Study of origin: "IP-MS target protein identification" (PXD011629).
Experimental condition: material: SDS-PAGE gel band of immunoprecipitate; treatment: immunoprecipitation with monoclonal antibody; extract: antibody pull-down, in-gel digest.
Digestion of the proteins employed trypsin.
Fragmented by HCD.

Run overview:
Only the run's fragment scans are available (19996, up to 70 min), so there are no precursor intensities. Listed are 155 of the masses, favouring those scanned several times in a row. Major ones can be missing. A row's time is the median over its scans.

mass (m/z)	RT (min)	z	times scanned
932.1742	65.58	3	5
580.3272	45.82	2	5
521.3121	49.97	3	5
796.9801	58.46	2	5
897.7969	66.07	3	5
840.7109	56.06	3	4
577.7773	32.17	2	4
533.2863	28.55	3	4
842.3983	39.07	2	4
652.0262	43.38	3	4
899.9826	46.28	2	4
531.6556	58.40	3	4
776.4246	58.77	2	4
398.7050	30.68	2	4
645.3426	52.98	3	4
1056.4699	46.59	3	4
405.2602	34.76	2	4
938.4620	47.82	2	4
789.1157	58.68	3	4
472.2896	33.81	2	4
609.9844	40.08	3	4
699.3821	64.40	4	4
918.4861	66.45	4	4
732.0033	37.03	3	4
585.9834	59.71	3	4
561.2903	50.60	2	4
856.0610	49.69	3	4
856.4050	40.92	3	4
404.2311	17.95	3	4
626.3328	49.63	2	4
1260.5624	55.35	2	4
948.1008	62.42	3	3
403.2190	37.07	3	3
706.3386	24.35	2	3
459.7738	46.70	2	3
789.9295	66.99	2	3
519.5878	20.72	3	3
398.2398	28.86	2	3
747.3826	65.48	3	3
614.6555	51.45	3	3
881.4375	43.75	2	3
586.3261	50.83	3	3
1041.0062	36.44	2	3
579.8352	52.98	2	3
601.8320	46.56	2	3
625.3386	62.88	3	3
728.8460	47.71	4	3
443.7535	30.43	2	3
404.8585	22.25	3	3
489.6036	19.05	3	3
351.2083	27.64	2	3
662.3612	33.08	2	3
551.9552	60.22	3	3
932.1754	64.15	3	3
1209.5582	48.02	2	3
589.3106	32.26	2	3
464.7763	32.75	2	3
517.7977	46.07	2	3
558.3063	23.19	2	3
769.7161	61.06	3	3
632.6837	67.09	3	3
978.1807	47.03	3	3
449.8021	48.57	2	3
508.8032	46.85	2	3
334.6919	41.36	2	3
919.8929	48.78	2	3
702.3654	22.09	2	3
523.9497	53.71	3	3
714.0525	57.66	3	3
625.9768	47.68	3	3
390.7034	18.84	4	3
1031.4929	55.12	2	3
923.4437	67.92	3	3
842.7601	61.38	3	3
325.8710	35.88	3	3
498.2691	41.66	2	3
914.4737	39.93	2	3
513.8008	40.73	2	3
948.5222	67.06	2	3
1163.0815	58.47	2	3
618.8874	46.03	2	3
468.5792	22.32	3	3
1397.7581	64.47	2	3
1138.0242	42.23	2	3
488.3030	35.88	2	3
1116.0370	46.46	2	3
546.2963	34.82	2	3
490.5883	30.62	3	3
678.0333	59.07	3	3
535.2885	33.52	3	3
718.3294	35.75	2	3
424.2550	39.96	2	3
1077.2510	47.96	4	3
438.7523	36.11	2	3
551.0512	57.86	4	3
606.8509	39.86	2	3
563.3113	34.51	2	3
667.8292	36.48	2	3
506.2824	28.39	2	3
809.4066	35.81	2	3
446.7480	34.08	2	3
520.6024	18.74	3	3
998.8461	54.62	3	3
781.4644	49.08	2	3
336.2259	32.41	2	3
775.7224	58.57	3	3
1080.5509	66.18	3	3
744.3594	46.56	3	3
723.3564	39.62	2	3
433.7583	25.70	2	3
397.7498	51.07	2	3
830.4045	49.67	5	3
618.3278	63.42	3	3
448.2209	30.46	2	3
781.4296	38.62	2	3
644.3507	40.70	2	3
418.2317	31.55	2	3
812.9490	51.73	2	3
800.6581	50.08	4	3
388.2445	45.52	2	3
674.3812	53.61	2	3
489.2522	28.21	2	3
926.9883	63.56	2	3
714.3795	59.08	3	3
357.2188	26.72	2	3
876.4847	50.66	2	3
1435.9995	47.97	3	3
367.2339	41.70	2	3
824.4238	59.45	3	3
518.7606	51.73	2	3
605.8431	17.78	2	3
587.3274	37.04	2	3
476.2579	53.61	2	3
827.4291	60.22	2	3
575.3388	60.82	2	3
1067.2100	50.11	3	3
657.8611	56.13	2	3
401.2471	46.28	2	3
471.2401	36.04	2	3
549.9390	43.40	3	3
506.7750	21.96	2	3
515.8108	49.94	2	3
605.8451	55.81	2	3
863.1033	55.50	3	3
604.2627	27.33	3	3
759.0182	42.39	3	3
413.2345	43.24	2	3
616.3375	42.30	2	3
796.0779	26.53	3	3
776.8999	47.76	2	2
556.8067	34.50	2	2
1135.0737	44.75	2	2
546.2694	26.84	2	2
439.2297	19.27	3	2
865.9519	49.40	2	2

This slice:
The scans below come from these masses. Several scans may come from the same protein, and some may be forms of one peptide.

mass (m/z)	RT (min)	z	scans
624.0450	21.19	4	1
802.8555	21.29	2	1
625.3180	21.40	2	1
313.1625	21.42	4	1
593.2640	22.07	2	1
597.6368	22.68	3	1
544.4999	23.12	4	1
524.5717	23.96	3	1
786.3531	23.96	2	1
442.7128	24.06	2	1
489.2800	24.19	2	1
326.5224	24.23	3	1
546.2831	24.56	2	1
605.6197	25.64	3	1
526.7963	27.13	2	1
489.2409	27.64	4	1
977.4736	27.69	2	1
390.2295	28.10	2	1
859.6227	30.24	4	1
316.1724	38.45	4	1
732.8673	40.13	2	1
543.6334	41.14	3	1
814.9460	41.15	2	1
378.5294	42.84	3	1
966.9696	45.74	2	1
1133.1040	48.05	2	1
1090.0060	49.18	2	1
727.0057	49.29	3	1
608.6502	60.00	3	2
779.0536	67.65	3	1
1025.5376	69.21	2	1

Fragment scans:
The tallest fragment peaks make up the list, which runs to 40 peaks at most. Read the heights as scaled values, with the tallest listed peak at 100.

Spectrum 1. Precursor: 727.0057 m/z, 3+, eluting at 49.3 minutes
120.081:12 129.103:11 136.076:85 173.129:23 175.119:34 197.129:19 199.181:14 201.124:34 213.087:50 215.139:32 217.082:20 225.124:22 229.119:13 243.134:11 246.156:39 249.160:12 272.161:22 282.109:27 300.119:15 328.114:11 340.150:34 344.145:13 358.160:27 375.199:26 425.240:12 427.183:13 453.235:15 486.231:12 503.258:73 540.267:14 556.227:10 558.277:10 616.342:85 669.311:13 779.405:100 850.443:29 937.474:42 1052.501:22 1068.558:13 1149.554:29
Likeliest peptide: ELDLSELDDPDSAYLQEAR [99%]
Fragment matches: 136.076 is immonium Y | 173.129 is internal LS-CO | 175.119 is y(1) | 201.124 is internal LS | 213.087 is internal DP | 215.139 is a(2) | 217.082 is internal SE | 225.124 is b(2)-H2O | 229.119 is internal LD | 243.134 is b(2) | 246.156 is y(2) | 282.109 is internal PDS-H2O | 300.119 is internal PDS | 328.114 is internal DDP | 340.150 is b(3)-H2O | 344.145 is internal LDD | 358.160 is b(3) | 375.199 is y(3) | 453.235 is b(4)-H2O | 486.231 is y(4)-NH3 | 503.258 is y(4) | 540.267 is b(5)-H2O | 558.277 is b(5) | 616.342 is y(5) | 669.311 is b(6)-H2O | 779.405 is y(6) | 850.443 is y(7) | 937.474 is y(8) | 1052.501 is y(9) | 1149.554 is y(10)

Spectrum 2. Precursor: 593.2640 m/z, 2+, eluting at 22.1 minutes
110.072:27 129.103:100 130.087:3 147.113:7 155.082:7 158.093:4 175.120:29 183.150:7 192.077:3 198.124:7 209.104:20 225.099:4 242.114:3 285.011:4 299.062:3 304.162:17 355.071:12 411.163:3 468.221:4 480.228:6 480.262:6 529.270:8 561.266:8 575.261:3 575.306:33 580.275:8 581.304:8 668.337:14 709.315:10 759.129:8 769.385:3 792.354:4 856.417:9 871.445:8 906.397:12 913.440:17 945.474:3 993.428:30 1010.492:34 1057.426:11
Likeliest peptide: KSNM[+15.9949]EFEER [99%]
Fragment matches: 158.093 is y(1)-NH3 | 175.120 is y(1) | 198.124 is b(2)-H2O | 304.162 is y(2) | 561.266 is parent-CH4SO²⁺ | 580.275 is y(4) | 709.315 is y(5) | 792.354 is y(6)-CH4SO | 906.397 is y(7)-CH4SO | 993.428 is y(8)-CH4SO | 1057.426 is y(8)
Further peaks fit a co-eluting peptide: KVAHSDKPGSTSTASFR, 3+, precursor 592.64. Ions: 581.304 is y(5) | 668.337 is y(6) | 769.385 is y(7) | 856.417 is y(8) | 913.440 is y(9) | 1010.492 is y(10)

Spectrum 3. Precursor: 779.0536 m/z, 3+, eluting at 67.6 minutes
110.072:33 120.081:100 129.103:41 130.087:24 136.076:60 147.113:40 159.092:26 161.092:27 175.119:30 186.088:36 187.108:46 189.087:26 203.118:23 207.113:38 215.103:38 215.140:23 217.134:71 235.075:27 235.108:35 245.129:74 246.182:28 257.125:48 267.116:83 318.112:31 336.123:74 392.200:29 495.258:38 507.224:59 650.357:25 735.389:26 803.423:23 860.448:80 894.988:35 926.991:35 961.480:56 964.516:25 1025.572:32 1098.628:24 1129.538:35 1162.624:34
Likeliest peptide: TSM[+15.9949]FPFFDIAHYLVSVM[+15.9949]AVK [90%]
Fragment matches: 110.072 is immonium H | 120.081 is immonium F | 129.103 is y(1)-H2O | 130.087 is y(1)-NH3 | 136.076 is immonium Y | 147.113 is y(1) | 161.092 is a(2) | 189.087 is b(2) | 246.182 is y(2) | 318.112 is b(3)-H2O | 336.123 is b(3) | 392.200 is internal FPF | 507.224 is internal PFFD | 650.357 is y(6) | 894.988 is y(16)-CH4SO²⁺ | 926.991 is y(16)²⁺ | 1025.572 is y(9) | 1098.628 is y(10)-CH4SO | 1162.624 is y(10)

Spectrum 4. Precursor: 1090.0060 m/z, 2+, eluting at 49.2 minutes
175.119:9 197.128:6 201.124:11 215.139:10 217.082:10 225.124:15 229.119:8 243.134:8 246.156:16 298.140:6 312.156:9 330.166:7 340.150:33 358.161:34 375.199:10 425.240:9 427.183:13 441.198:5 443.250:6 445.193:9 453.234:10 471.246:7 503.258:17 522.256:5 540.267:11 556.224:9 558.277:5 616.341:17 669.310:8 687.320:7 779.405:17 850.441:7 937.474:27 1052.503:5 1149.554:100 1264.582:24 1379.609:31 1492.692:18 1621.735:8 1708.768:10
Same neutral mass as scan 1, at another charge and at about the same time. Shared peaks include that scan's y(3), y(4), y(5), y(6), y(7), y(8), y(9) and y(10).
Likeliest peptide: ELDLSELDDPDSAYLQEAR [99%]
Fragment matches: 175.119 is y(1) | 201.124 is internal LS | 215.139 is a(2) | 217.082 is internal SE | 225.124 is b(2)-H2O | 229.119 is internal LD | 243.134 is b(2) | 246.156 is y(2) | 330.166 is a(3) | 340.150 is b(3)-H2O | 358.161 is b(3) | 375.199 is y(3) | 441.198 is internal LDDP | 443.250 is a(4) | 445.193 is internal DLSE | 453.234 is b(4)-H2O | 471.246 is b(4) | 503.258 is y(4) | 540.267 is b(5)-H2O | 558.277 is b(5) | 616.341 is y(5) | 669.310 is b(6)-H2O | 687.320 is b(6) | 779.405 is y(6) | 850.441 is y(7) | 937.474 is y(8) | 1052.503 is y(9) | 1149.554 is y(10) | 1264.582 is y(11) | 1379.609 is y(12) | 1492.692 is y(13) | 1621.735 is y(14) | 1708.768 is y(15)

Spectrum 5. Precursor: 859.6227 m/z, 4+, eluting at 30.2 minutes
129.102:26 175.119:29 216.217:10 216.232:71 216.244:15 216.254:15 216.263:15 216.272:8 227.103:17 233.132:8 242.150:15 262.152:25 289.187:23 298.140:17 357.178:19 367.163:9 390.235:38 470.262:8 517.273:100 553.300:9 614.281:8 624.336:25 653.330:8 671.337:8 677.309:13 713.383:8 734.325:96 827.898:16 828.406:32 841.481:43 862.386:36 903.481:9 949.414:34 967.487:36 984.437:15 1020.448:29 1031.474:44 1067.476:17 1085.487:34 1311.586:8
Likeliest peptide: LQGTSSHSADTPEASLDSGEGPSGM[+15.9949]ASQGC[+57.0215]PSASR [90%]
Fragment matches: 175.119 is y(1) | 227.103 is internal PE | 242.150 is b(2) | 262.152 is y(2) | 298.140 is internal PEA | 517.273 is y(5) | 677.309 is y(6) | 734.325 is y(7) | 862.386 is y(8) | 949.414 is y(9) | 984.437 is b(10) | 1020.448 is y(10) | 1067.476 is b(11)-H2O | 1085.487 is b(11) | 1311.586 is b(13)

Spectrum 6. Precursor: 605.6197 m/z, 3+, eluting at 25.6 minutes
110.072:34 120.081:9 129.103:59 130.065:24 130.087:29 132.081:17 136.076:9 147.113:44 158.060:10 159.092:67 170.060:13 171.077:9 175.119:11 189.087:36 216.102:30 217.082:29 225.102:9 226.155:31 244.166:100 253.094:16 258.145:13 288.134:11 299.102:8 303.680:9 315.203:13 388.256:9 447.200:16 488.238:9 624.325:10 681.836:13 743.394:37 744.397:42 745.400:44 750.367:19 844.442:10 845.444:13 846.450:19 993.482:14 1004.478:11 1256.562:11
Likeliest peptide: WEHDKFREDEQAPK [90%]
Fragment matches: 110.072 is immonium H | 120.081 is immonium F | 129.103 is y(1)-H2O | 130.087 is y(1)-NH3 | 147.113 is y(1) | 159.092 is immonium W | 226.155 is y(2)-H2O | 244.166 is y(2) | 288.134 is a(2) | 315.203 is y(3) | 624.325 is y(10)²⁺ | 681.836 is y(11)²⁺ | 750.367 is y(12)²⁺

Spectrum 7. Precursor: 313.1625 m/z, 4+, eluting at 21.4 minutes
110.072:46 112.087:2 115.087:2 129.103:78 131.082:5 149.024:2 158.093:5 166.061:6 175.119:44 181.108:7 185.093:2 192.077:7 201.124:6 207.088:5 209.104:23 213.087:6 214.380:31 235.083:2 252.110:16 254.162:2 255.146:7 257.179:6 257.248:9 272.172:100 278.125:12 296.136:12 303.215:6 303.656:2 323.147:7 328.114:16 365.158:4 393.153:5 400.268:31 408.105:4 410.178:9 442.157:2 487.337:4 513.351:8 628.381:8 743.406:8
Likeliest peptide: SAHNPDDIKPR [99%]
Fragment matches: 110.072 is immonium H | 112.087 is immonium R-NH3 | 131.082 is a(2) | 158.093 is y(1)-NH3 | 175.119 is y(1) | 181.108 is internal AH-CO | 185.093 is internal PD-CO | 209.104 is internal AH | 213.087 is internal PD | 252.110 is internal HN | 254.162 is y(2)-H2O | 255.146 is y(2)-NH3 | 257.179 is y(4)²⁺ | 272.172 is y(2) | 278.125 is b(3)-H2O | 296.136 is b(3) | 323.147 is internal AHN | 328.114 is internal PDD | 393.153 is b(4)-NH3 | 400.268 is y(3) | 410.178 is b(4) | 442.157 is internal NPDD | 513.351 is y(4) | 628.381 is y(5) | 743.406 is y(6)

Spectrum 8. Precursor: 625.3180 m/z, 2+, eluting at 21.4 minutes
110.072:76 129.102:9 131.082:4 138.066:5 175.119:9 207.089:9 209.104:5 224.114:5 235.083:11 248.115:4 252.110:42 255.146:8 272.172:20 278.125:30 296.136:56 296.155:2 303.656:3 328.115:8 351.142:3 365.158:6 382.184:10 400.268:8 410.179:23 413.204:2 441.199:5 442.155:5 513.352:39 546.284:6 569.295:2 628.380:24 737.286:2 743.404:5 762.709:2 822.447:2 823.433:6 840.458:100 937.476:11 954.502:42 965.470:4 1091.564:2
Same neutral mass as scan 7, at another charge and at about the same time. The peaks in common include that scan's b(3), b(4), y(1), y(2), y(3), y(4), y(5) and y(6).
Likeliest peptide: SAHNPDDIKPR [99%]
Fragment matches: 110.072 is immonium H | 131.082 is a(2) | 175.119 is y(1) | 209.104 is internal AH | 224.114 is internal HN-CO | 252.110 is internal HN | 255.146 is y(2)-NH3 | 272.172 is y(2) | 278.125 is b(3)-H2O | 296.136 is b(3) | 328.115 is internal PDD | 382.184 is a(4) | 400.268 is y(3) | 410.179 is b(4) | 441.199 is internal PDDI | 442.155 is internal NPDD | 513.352 is y(4) | 546.284 is y(9)²⁺ | 569.295 is internal PDDIK | 628.380 is y(5) | 737.286 is b(7) | 743.404 is y(6) | 822.447 is y(7)-H2O | 823.433 is y(7)-NH3 | 840.458 is y(7) | 937.476 is y(8)-NH3 | 954.502 is y(8) | 1091.564 is y(9)

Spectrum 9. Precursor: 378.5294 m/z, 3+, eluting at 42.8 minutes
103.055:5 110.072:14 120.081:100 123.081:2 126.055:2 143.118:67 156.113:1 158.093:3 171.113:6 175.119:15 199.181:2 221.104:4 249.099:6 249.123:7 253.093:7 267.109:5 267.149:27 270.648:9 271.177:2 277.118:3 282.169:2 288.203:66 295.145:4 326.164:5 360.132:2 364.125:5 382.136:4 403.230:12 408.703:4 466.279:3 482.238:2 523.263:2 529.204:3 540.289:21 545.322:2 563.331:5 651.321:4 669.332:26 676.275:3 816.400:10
Likeliest peptide: GLFFEHDLR [99%]
Fragment matches: 110.072 is immonium H | 120.081 is immonium F | 143.118 is a(2) | 158.093 is y(1)-NH3 | 171.113 is b(2) | 175.119 is y(1) | 249.099 is internal EH-H2O | 249.123 is internal FE-CO | 253.093 is internal HD | 267.109 is internal EH | 267.149 is internal FF-CO | 270.648 is y(4)²⁺ | 271.177 is y(2)-NH3 | 277.118 is internal FE | 288.203 is y(2) | 295.145 is internal FF | 326.164 is y(5)-H2O²⁺ | 364.125 is internal EHD-H2O | 382.136 is internal EHD | 403.230 is y(3) | 408.703 is y(6)²⁺ | 482.238 is y(7)²⁺ | 523.263 is y(4)-NH3 | 529.204 is internal FEHD | 540.289 is y(4) | 651.321 is y(5)-H2O | 669.332 is y(5) | 816.400 is y(6)

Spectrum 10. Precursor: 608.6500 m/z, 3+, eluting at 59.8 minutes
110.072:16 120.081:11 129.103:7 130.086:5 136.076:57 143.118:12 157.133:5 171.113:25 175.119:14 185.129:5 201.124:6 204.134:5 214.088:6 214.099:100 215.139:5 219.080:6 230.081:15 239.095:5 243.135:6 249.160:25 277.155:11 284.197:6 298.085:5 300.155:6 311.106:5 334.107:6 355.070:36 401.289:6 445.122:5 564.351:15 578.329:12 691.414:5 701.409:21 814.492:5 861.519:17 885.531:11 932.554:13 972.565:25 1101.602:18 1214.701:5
Likeliest peptide: IYM[+15.9949]ADLESALHYILR [99%]
Fragment matches: 110.072 is immonium H | 136.076 is immonium Y | 157.133 is internal AL-CO | 175.119 is y(1) | 185.129 is internal AL | 215.139 is internal LE-CO | 219.080 is internal M[+15.9949]A | 243.135 is internal LE | 249.160 is a(2) | 277.155 is b(2) | 300.155 is internal ADL | 311.106 is internal YM[+15.9949] | 334.107 is internal M[+15.9949]AD | 401.289 is y(3) | 564.351 is y(4) | 701.409 is y(5) | 814.492 is y(6) | 885.531 is y(7) | 972.565 is y(8) | 1101.602 is y(9)

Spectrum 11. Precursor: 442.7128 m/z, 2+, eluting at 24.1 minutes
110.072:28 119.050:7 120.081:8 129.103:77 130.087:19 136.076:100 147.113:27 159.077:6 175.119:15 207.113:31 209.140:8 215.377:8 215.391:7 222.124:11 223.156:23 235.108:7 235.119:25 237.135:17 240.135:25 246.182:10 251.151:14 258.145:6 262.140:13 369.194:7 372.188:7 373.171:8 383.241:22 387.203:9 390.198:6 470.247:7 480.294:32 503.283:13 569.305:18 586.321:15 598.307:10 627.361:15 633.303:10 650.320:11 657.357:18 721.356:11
Likeliest peptide: YAM[+15.9949]LQDK [99%]
Fragment matches: 129.103 is y(1)-H2O | 130.087 is y(1)-NH3 | 136.076 is immonium Y | 147.113 is y(1) | 207.113 is a(2) | 235.108 is b(2) | 262.140 is y(2) | 372.188 is y(3)-H2O | 373.171 is y(3)-NH3 | 390.198 is y(3) | 503.283 is y(4) | 586.321 is y(5)-CH4SO | 650.320 is y(5) | 657.357 is y(6)-CH4SO | 721.356 is y(6)

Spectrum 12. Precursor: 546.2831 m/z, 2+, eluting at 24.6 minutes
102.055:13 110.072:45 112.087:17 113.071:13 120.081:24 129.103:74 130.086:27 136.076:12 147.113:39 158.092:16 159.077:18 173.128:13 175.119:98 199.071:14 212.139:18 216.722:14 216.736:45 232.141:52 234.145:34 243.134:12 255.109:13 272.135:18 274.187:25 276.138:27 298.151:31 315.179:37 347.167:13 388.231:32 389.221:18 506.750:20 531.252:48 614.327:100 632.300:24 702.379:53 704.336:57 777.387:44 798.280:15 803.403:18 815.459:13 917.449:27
Likeliest peptide: GTRYPEVNR [99%]
Fragment matches: 102.055 is immonium E | 112.087 is immonium R-NH3 | 136.076 is immonium Y | 158.092 is y(1)-NH3 | 159.077 is b(2) | 175.119 is y(1) | 272.135 is y(2)-NH3 | 298.151 is b(3)-NH3 | 315.179 is b(3) | 388.231 is y(3) | 614.327 is y(5) | 704.336 is b(6) | 777.387 is y(6) | 803.403 is b(7) | 917.449 is b(8)

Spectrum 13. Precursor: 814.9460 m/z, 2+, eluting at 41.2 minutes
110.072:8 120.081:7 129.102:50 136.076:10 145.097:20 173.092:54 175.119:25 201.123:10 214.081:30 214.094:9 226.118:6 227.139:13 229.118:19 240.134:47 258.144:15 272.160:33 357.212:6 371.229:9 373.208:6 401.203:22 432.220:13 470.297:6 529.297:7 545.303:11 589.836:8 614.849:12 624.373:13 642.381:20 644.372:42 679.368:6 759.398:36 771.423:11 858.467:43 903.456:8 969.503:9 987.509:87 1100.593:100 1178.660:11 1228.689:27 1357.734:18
Likeliest peptide: TAVEKLEVDVIQER [99%]
Fragment matches: 145.097 is a(2) | 173.092 is b(2) | 175.119 is y(1) | 201.123 is internal VE-CO | 229.118 is internal VE | 240.134 is internal EK-H2O | 258.144 is internal EK | 272.160 is b(3) | 357.212 is internal VEK | 371.229 is internal EKL | 373.208 is a(4) | 401.203 is b(4) | 432.220 is y(3) | 470.297 is internal VEKL | 529.297 is b(5) | 545.303 is y(4) | 614.849 is y(10)²⁺ | 624.373 is b(6)-H2O | 642.381 is b(6) | 644.372 is y(5) | 679.368 is y(11)²⁺ | 759.398 is y(6) | 771.423 is b(7) | 858.467 is y(7) | 969.503 is y(8)-H2O | 987.509 is y(8) | 1100.593 is y(9) | 1228.689 is y(10) | 1357.734 is y(11)

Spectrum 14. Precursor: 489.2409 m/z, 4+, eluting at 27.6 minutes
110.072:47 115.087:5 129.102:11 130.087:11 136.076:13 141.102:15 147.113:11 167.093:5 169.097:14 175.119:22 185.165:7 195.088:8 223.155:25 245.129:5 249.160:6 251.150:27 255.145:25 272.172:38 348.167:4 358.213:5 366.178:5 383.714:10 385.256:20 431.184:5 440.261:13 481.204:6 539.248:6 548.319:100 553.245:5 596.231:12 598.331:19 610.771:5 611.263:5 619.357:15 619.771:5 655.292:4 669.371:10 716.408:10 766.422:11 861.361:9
Likeliest peptide: HLDDDEDRKNPAYIPR [99%]
Fragment matches: 110.072 is immonium H | 136.076 is immonium Y | 141.102 is internal PA-CO | 169.097 is internal PA | 175.119 is y(1) | 223.155 is a(2) | 251.150 is b(2) | 255.145 is y(2)-NH3 | 272.172 is y(2) | 348.167 is b(3)-H2O | 366.178 is b(3) | 385.256 is y(3) | 481.204 is b(4) | 548.319 is y(4) | 596.231 is b(5) | 610.771 is b(10)-H2O²⁺ | 611.263 is b(10)-NH3²⁺ | 619.357 is y(5) | 619.771 is b(10)²⁺ | 716.408 is y(6)

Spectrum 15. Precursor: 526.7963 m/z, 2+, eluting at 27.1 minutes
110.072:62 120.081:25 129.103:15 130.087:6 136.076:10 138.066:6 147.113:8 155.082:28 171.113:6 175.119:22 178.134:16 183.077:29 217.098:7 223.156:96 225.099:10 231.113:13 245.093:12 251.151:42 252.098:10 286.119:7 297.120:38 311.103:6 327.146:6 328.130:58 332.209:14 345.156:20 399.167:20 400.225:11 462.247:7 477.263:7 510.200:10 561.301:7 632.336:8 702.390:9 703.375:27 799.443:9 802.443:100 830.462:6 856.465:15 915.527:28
Likeliest peptide: HIVASLQER [99%]
Fragment matches: 110.072 is immonium H | 171.113 is internal VA | 175.119 is y(1) | 223.156 is a(2) | 251.151 is b(2) | 332.209 is b(3)-H2O | 632.336 is y(5) | 703.375 is y(6) | 802.443 is y(7) | 915.527 is y(8)

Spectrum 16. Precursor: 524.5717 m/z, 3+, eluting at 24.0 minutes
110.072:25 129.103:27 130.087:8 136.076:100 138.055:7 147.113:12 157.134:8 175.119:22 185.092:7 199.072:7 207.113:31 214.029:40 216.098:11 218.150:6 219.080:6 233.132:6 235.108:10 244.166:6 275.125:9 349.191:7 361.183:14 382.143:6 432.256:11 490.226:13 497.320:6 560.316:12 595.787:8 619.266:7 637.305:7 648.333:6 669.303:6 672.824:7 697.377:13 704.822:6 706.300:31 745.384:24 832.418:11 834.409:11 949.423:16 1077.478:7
Relative to scan 11, the neutral mass is about 687.28 Da heavier. Shared peaks include that scan's b(2). Moved by the same mass: scan 11's y(2) to 949.423 (y(8) here), y(3) to 1077.478 (y(9) here).
Likeliest peptide: YAM[+15.9949]LQDKSEEGER [99%]
Fragment matches: 136.076 is immonium Y | 175.119 is y(1) | 207.113 is a(2) | 219.080 is internal AM[+15.9949] | 235.108 is b(2) | 361.183 is y(3) | 382.143 is b(3) | 490.226 is y(4) | 595.787 is y(10)²⁺ | 619.266 is y(5) | 637.305 is y(11)-CH4SO²⁺ | 669.303 is y(11)²⁺ | 672.824 is y(12)-CH4SO²⁺ | 704.822 is y(12)²⁺ | 706.300 is y(6) | 949.423 is y(8) | 1077.478 is y(9)

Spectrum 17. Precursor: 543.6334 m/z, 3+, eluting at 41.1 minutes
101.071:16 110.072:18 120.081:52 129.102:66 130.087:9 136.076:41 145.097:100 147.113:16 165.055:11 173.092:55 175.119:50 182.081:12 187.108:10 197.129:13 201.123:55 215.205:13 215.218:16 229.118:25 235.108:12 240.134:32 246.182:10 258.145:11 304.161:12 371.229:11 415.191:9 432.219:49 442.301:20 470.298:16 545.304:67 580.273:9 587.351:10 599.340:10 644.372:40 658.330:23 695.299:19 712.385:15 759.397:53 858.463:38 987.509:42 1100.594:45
Same neutral mass as scan 13, at another charge and at about the same time. The peaks in common include scan 13's y(1), y(3), y(4), y(5), y(6), y(7), y(8) and y(9).
Likeliest peptide: TAVEKLEVDVIQER [99%]
Fragment matches: 101.071 is immonium Q | 145.097 is a(2) | 173.092 is b(2) | 175.119 is y(1) | 201.123 is internal VE-CO | 229.118 is internal VE | 240.134 is internal EK-H2O | 258.145 is internal EK | 304.161 is y(2) | 371.229 is internal EKL | 415.191 is y(3)-NH3 | 432.219 is y(3) | 470.298 is internal VEKL | 545.304 is y(4) | 599.340 is b(11)²⁺ | 644.372 is y(5) | 759.397 is y(6) | 858.463 is y(7) | 987.509 is y(8) | 1100.594 is y(9)

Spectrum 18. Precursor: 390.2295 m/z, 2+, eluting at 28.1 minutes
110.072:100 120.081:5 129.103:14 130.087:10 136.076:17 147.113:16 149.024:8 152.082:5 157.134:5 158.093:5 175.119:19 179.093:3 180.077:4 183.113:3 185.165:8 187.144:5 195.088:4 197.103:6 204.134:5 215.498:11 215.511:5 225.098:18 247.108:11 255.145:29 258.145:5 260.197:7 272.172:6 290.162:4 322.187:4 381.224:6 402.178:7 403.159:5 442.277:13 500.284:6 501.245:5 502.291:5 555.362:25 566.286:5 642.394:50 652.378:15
Likeliest peptide: HSLGLPR [99%]
Fragment matches: 110.072 is immonium H | 158.093 is y(1)-NH3 | 175.119 is y(1) | 197.103 is a(2) | 225.098 is b(2) | 255.145 is y(2)-NH3 | 258.145 is internal SLG | 272.172 is y(2) | 381.224 is parent-H2O²⁺ | 442.277 is y(4) | 555.362 is y(5) | 642.394 is y(6)

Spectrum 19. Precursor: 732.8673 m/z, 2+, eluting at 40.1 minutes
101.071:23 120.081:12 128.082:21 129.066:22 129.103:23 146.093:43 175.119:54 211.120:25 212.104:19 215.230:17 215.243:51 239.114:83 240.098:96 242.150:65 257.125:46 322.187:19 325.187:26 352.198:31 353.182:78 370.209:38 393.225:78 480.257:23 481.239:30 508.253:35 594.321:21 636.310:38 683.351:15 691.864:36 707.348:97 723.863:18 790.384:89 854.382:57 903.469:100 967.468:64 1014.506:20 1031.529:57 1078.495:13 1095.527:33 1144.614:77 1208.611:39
Likeliest peptide: QQLQLM[+15.9949]AQDAFR [99%]
Fragment matches: 101.071 is a(1) | 120.081 is immonium F | 175.119 is y(1) | 239.114 is b(2)-H2O | 240.098 is b(2)-NH3 | 242.150 is internal QL | 257.125 is b(2) | 322.187 is y(2) | 352.198 is b(3)-H2O | 353.182 is b(3)-NH3 | 370.209 is b(3) | 393.225 is y(3) | 480.257 is b(4)-H2O | 481.239 is b(4)-NH3 | 508.253 is y(4) | 594.321 is b(5)-NH3 | 636.310 is y(5) | 707.348 is y(6) | 723.863 is parent-H2O²⁺ | 790.384 is y(7)-CH4SO | 854.382 is y(7) | 903.469 is y(8)-CH4SO | 967.468 is y(8) | 1031.529 is y(9)-CH4SO | 1078.495 is y(9)-NH3 | 1095.527 is y(9) | 1144.614 is y(10)-CH4SO | 1208.611 is y(10)

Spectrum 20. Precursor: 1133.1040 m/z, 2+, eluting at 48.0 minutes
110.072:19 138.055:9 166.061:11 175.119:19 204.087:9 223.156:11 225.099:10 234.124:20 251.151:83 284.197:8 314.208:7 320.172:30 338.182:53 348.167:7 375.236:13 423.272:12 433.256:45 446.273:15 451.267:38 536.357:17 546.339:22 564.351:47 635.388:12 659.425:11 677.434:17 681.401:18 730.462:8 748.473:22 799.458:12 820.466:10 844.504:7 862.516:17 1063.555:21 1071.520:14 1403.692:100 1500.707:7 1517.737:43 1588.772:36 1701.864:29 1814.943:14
Likeliest peptide: LHSIILANPQDNENFIATVR [99%]
Fragment matches: 110.072 is immonium H | 175.119 is y(1) | 223.156 is a(2) | 225.099 is internal HS | 251.151 is b(2) | 314.208 is internal SII | 320.172 is b(3)-H2O | 338.182 is b(3) | 375.236 is y(3) | 423.272 is a(4) | 433.256 is b(4)-H2O | 446.273 is y(4) | 451.267 is b(4) | 536.357 is a(5) | 546.339 is b(5)-H2O | 564.351 is b(5) | 659.425 is b(6)-H2O | 677.434 is b(6) | 730.462 is b(7)-H2O | 748.473 is b(7) | 820.466 is y(7) | 844.504 is b(8)-H2O | 862.516 is b(8) | 1063.555 is y(9) | 1403.692 is y(12) | 1500.707 is y(13)-NH3 | 1517.737 is y(13) | 1588.772 is y(14) | 1701.864 is y(15) | 1814.943 is y(16)

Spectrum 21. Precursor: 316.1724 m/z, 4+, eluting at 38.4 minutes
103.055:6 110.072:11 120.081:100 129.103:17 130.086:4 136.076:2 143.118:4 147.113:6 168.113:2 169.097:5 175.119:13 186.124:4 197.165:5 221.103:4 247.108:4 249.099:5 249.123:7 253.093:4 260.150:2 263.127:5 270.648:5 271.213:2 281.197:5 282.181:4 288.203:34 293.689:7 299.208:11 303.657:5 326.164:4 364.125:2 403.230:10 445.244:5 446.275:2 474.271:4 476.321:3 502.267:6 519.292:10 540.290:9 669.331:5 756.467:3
Compared with scan 9, this peptide measures about 128.09 Da heavier. The peaks in common include that scan's y(1), y(2), y(3), y(4), y(4)²⁺ and y(5). Moved by the same mass: that scan's b(2) to 299.208 (b(3) here).
Likeliest peptide: KGLFFEHDLR [99%]
Fragment matches: 110.072 is immonium H | 120.081 is immonium F | 168.113 is b(2)-H2O | 169.097 is b(2)-NH3 | 175.119 is y(1) | 186.124 is b(2) | 253.093 is internal HD | 270.648 is y(4)²⁺ | 271.213 is a(3) | 281.197 is b(3)-H2O | 282.181 is b(3)-NH3 | 288.203 is y(2) | 299.208 is b(3) | 326.164 is y(5)-H2O²⁺ | 403.230 is y(3) | 446.275 is b(4) | 540.290 is y(4) | 669.331 is y(5)

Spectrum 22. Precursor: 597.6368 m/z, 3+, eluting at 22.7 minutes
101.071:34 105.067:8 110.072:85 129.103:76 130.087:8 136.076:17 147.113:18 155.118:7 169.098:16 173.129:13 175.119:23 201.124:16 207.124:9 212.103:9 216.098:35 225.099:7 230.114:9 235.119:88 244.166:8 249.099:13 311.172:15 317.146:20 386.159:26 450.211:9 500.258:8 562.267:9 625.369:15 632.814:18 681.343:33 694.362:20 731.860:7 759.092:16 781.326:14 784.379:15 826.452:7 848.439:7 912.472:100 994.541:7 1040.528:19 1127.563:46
Likeliest peptide: LSQTPHSQPPRPGTC[+57.0215]K [99%]
Fragment matches: 101.071 is immonium Q | 110.072 is immonium H | 129.103 is y(1)-H2O | 130.087 is y(1)-NH3 | 147.113 is y(1) | 173.129 is a(2) | 201.124 is b(2) | 207.124 is internal PH-CO | 212.103 is internal QT-H2O | 216.098 is internal SQ | 225.099 is internal HS | 230.114 is internal QT | 235.119 is internal PH | 311.172 is b(3)-H2O | 317.146 is internal SQT | 450.211 is internal PHSQ | 562.267 is y(5) | 632.814 is y(11)²⁺ | 681.343 is y(12)²⁺ | 731.860 is y(13)²⁺ | 912.472 is y(8) | 1040.528 is y(9) | 1127.563 is y(10)

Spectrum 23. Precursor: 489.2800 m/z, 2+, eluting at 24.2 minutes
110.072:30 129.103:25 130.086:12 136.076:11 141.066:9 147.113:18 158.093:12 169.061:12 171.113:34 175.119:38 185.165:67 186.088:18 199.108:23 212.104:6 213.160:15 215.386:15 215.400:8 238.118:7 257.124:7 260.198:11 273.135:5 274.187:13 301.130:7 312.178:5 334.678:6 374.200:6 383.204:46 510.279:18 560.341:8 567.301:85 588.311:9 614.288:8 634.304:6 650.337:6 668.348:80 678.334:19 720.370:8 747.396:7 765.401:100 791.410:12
Likeliest peptide: LVPTGPTHR [99%]
Fragment matches: 110.072 is immonium H | 158.093 is y(1)-NH3 | 171.113 is internal PT-CO | 175.119 is y(1) | 185.165 is a(2) | 199.108 is internal PT | 213.160 is b(2) | 312.178 is y(2) | 334.678 is y(6)²⁺ | 374.200 is y(7)-H2O²⁺ | 383.204 is y(7)²⁺ | 510.279 is y(4) | 567.301 is y(5) | 650.337 is y(6)-H2O | 668.348 is y(6) | 747.396 is y(7)-H2O | 765.401 is y(7)

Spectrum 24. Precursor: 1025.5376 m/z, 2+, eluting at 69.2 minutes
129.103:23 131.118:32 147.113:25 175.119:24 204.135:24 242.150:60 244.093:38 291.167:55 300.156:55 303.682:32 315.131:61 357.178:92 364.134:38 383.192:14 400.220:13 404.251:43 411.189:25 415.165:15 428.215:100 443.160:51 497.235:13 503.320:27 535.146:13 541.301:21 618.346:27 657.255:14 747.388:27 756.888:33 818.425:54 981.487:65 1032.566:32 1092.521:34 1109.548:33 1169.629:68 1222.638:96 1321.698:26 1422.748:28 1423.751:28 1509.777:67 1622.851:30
Likeliest peptide: IQDALSTVLQYAEDVLSGK [99%]
Fragment matches: 129.103 is y(1)-H2O | 147.113 is y(1) | 204.135 is y(2) | 242.150 is b(2) | 244.093 is internal QD | 291.167 is y(3) | 300.156 is internal DAL | 315.131 is internal QDA | 357.178 is b(3) | 400.220 is a(4) | 404.251 is y(4) | 411.189 is b(4)-NH3 | 428.215 is b(4) | 503.320 is y(5) | 541.301 is b(5) | 618.346 is y(6) | 747.388 is y(7) | 818.425 is y(8) | 981.487 is y(9) | 1092.521 is y(10)-NH3 | 1109.548 is y(10) | 1222.638 is y(11) | 1321.698 is y(12) | 1422.748 is y(13) | 1423.751 is y(13) M+1 | 1509.777 is y(14) | 1622.851 is y(15)

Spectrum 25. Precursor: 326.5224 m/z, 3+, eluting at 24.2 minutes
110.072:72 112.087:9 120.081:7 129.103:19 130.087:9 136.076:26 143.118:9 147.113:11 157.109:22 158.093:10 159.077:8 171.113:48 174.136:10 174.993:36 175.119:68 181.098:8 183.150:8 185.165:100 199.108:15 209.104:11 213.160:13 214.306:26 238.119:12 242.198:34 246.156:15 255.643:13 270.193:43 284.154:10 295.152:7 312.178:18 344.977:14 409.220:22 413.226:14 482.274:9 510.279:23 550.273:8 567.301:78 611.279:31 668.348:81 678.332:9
Same neutral mass as scan 23, at another charge and at about the same time. Shared peaks include scan 23's b(2), y(1), y(2), y(4), y(5) and y(6).
Likeliest peptide: LVPTGPTHR [99%]
Fragment matches: 110.072 is immonium H | 112.087 is immonium R-NH3 | 157.109 is y(1)-H2O | 158.093 is y(1)-NH3 | 159.077 is internal TG | 171.113 is internal PT-CO | 175.119 is y(1) | 181.098 is internal PT-H2O | 185.165 is a(2) | 199.108 is internal PT | 213.160 is b(2) | 255.643 is y(4)²⁺ | 284.154 is y(5)²⁺ | 295.152 is y(2)-NH3 | 312.178 is y(2) | 413.226 is y(3) | 510.279 is y(4) | 550.273 is y(5)-NH3 | 567.301 is y(5) | 668.348 is y(6)

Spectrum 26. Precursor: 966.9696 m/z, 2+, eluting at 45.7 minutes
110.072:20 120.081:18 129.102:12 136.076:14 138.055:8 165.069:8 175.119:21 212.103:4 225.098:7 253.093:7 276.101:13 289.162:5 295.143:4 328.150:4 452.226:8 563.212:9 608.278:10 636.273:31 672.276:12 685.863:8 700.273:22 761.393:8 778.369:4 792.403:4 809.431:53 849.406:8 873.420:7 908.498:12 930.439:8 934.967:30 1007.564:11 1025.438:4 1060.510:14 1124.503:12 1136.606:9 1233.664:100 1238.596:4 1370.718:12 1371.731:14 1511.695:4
Likeliest peptide: M[+15.9949]QTADHPEVVPFLYNR [99%]
Fragment matches: 110.072 is immonium H | 120.081 is immonium F | 136.076 is immonium Y | 175.119 is y(1) | 212.103 is b(2)-CH4SO | 225.098 is internal DH-CO | 253.093 is internal DH | 276.101 is b(2) | 289.162 is y(2) | 452.226 is y(3) | 563.212 is b(5) | 636.273 is b(6)-CH4SO | 672.276 is a(6) | 685.863 is y(11)²⁺ | 700.273 is b(6) | 792.403 is y(6)-NH3 | 809.431 is y(6) | 908.498 is y(7) | 934.967 is parent-CH4SO²⁺ | 1007.564 is y(8) | 1025.438 is b(9) | 1060.510 is b(10)-CH4SO | 1124.503 is b(10) | 1136.606 is y(9) | 1233.664 is y(10) | 1370.718 is y(11) | 1371.731 is y(11) M+1

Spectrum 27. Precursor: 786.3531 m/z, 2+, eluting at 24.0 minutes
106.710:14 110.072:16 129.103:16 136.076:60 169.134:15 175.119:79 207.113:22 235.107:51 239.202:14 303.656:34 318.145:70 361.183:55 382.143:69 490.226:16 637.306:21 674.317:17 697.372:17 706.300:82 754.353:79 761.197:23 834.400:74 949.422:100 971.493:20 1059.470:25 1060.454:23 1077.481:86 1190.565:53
The same neutral mass as scan 16, in a different charge state and at about the same time. Recurring here: scan 16's b(2), b(3), y(1), y(3), y(4), y(6), y(8) and y(9).
Likeliest peptide: YAM[+15.9949]LQDKSEEGER [99%]
Fragment matches: 136.076 is immonium Y | 175.119 is y(1) | 207.113 is a(2) | 235.107 is b(2) | 318.145 is b(3)-CH4SO | 361.183 is y(3) | 382.143 is b(3) | 490.226 is y(4) | 674.317 is b(6)-CH4SO | 706.300 is y(6) | 754.353 is parent-CH4SO²⁺ | 834.400 is y(7) | 949.422 is y(8) | 1059.470 is y(9)-H2O | 1060.454 is y(9)-NH3 | 1077.481 is y(9) | 1190.565 is y(10)

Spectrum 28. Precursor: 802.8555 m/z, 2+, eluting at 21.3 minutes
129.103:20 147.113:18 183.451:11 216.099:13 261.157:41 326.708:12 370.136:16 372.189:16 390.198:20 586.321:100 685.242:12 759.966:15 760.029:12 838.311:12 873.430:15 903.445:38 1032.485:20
Likeliest peptide: QSGDGQESTEPVENK [99%]
Fragment matches: 129.103 is y(1)-H2O | 147.113 is y(1) | 216.099 is b(2) | 261.157 is y(2) | 370.136 is b(4)-H2O | 372.189 is y(3)-H2O | 390.198 is y(3) | 586.321 is y(5) | 685.242 is b(7)-NH3 | 903.445 is y(8) | 1032.485 is y(9)

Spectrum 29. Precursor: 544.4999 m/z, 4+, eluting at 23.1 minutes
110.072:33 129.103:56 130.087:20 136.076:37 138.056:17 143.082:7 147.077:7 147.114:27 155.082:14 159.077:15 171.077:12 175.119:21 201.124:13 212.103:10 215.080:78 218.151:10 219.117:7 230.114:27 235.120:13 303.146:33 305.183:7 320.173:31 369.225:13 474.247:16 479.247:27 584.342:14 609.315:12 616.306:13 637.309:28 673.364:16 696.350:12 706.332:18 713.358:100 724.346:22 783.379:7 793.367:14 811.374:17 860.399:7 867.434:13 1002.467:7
Likeliest peptide: YRPGYSSSSTSAAM[+15.9949]PHSSSAK [99%]
Fragment matches: 110.072 is immonium H | 129.103 is y(1)-H2O | 130.087 is y(1)-NH3 | 136.076 is immonium Y | 143.082 is internal AA | 147.114 is y(1) | 155.082 is internal PG | 159.077 is internal SA | 201.124 is y(2)-NH3 | 212.103 is internal SAA-H2O | 218.151 is y(2) | 230.114 is internal SAA | 235.120 is internal PH | 303.146 is b(2)-NH3 | 305.183 is y(3) | 320.173 is b(2) | 474.247 is b(4) | 479.247 is y(5) | 609.315 is a(5) | 616.306 is y(6) | 637.309 is b(5) | 696.350 is a(6) | 706.332 is b(6)-H2O | 713.358 is y(7) | 724.346 is b(6) | 783.379 is a(7) | 793.367 is b(7)-H2O | 811.374 is b(7) | 860.399 is y(8) | 867.434 is y(9)-CH4SO | 1002.467 is y(10)

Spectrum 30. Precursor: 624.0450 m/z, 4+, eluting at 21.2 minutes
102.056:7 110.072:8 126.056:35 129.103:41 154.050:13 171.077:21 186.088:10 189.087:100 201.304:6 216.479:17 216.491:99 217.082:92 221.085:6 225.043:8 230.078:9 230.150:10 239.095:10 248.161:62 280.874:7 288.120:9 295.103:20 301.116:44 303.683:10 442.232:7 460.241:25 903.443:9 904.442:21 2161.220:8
Likeliest peptide: SEANDAVNSSTKEEKGEEKPDTK [60%]
Fragment matches: 102.056 is immonium E | 129.103 is y(1)-H2O | 186.088 is internal AN | 189.087 is a(2) | 217.082 is b(2) | 230.078 is internal ND | 230.150 is y(2)-H2O | 248.161 is y(2) | 288.120 is b(3) | 301.116 is internal AND | 442.232 is y(4)-H2O | 460.241 is y(4) | 903.443 is y(8)

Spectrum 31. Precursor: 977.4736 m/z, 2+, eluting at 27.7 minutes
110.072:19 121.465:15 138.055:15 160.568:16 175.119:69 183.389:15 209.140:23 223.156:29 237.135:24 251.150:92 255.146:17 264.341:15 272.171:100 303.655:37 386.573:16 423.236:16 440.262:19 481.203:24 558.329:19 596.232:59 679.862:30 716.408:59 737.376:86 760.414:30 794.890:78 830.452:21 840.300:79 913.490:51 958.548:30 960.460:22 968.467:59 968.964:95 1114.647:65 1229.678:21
Same neutral mass as scan 14, in a different charge state and at about the same time. Shared peaks include that scan's b(2), b(4), b(5), y(1), y(2) and y(6).
Likeliest peptide: HLDDDEDRKNPAYIPR [99%]
Fragment matches: 110.072 is immonium H | 175.119 is y(1) | 223.156 is a(2) | 251.150 is b(2) | 255.146 is y(2)-NH3 | 272.171 is y(2) | 481.203 is b(4) | 596.232 is b(5) | 679.862 is y(11)²⁺ | 716.408 is y(6) | 737.376 is y(12)²⁺ | 794.890 is y(13)²⁺ | 830.452 is y(7) | 840.300 is b(7) | 958.548 is y(8) | 968.467 is parent-H2O²⁺ | 968.964 is parent-NH3²⁺ | 1114.647 is y(9) | 1229.678 is y(10)

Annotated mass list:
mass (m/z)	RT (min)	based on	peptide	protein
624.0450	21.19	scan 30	SEANDAVNSSTKEEKGEEKPDTK (uncertain)	CASC3, if the peptide is right
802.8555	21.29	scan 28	QSGDGQESTEPVENK	CASC3
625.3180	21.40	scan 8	SAHNPDDIKPR	CASC3
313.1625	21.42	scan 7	SAHNPDDIKPR	CASC3
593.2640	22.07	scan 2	KSNM[+15.9949]EFEER	HMG20A
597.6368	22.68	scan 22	LSQTPHSQPPRPGTC[+57.0215]K	DAXX
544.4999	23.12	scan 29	YRPGYSSSSTSAAM[+15.9949]PHSSSAK	ZDHHC5
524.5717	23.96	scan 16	YAM[+15.9949]LQDKSEEGER	DAXX
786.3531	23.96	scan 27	YAM[+15.9949]LQDKSEEGER	DAXX
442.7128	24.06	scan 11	YAM[+15.9949]LQDK	DAXX
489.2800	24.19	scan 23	LVPTGPTHR	ZDHHC5
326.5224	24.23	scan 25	LVPTGPTHR	ZDHHC5
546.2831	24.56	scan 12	GTRYPEVNR	DAXX
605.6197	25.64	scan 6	WEHDKFREDEQAPK	CASC3
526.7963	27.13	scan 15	HIVASLQER	ZDHHC5
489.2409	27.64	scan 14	HLDDDEDRKNPAYIPR	CASC3
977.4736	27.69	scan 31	HLDDDEDRKNPAYIPR	CASC3
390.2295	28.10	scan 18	HSLGLPR	DAXX
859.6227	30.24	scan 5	LQGTSSHSADTPEASLDSGEGPSGM[+15.9949]ASQGC[+57.0215]PSASR	DAXX
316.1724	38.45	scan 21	KGLFFEHDLR	CASC3
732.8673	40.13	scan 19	QQLQLM[+15.9949]AQDAFR	DAXX
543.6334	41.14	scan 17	TAVEKLEVDVIQER	HMG20A
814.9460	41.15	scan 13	TAVEKLEVDVIQER	HMG20A
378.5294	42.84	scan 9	GLFFEHDLR	CASC3
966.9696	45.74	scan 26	M[+15.9949]QTADHPEVVPFLYNR	DAXX
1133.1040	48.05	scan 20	LHSIILANPQDNENFIATVR	HMG20A
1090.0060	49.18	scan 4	ELDLSELDDPDSAYLQEAR	DAXX
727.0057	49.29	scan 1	ELDLSELDDPDSAYLQEAR	DAXX
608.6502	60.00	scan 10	IYM[+15.9949]ADLESALHYILR	QSOX1
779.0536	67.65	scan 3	TSM[+15.9949]FPFFDIAHYLVSVM[+15.9949]AVK	TMEM38B
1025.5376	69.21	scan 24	IQDALSTVLQYAEDVLSGK	EIF3F

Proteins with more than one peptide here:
- Scans 1, 4, 5, 11, 12, 16, 18, 19, 22, 26 and 27: 9 peptides of Death domain-associated protein 6 (DAXX, Q9UER7, Homo sapiens). These scans cover residues 76-91, 209-227, 261-269, 300-318, 379-391, 398-432 and 706-721 of its 740 residues.
- Scans 2, 13, 17 and 20: 3 peptides of High mobility group protein 20A (HMG20A, Q9NP66, Homo sapiens). These scans cover residues 241-249, 262-275 and 320-339 of its 347 residues.
- Scans 6, 7, 8, 9, 14, 21, 28 and 31: 6 peptides of Protein CASC3 (CASC3, O15234, Homo sapiens). These scans cover residues 147-161, 169-194, 218-231 and 246-256 of its 703 residues. Scan 30 may belong here too.
- Scans 15, 23, 25 and 29: 3 peptides of Palmitoyltransferase ZDHHC5 (ZDHHC5, Q9C0B5, Homo sapiens). These scans cover residues 354-374, 518-526 and 539-547 of its 715 residues.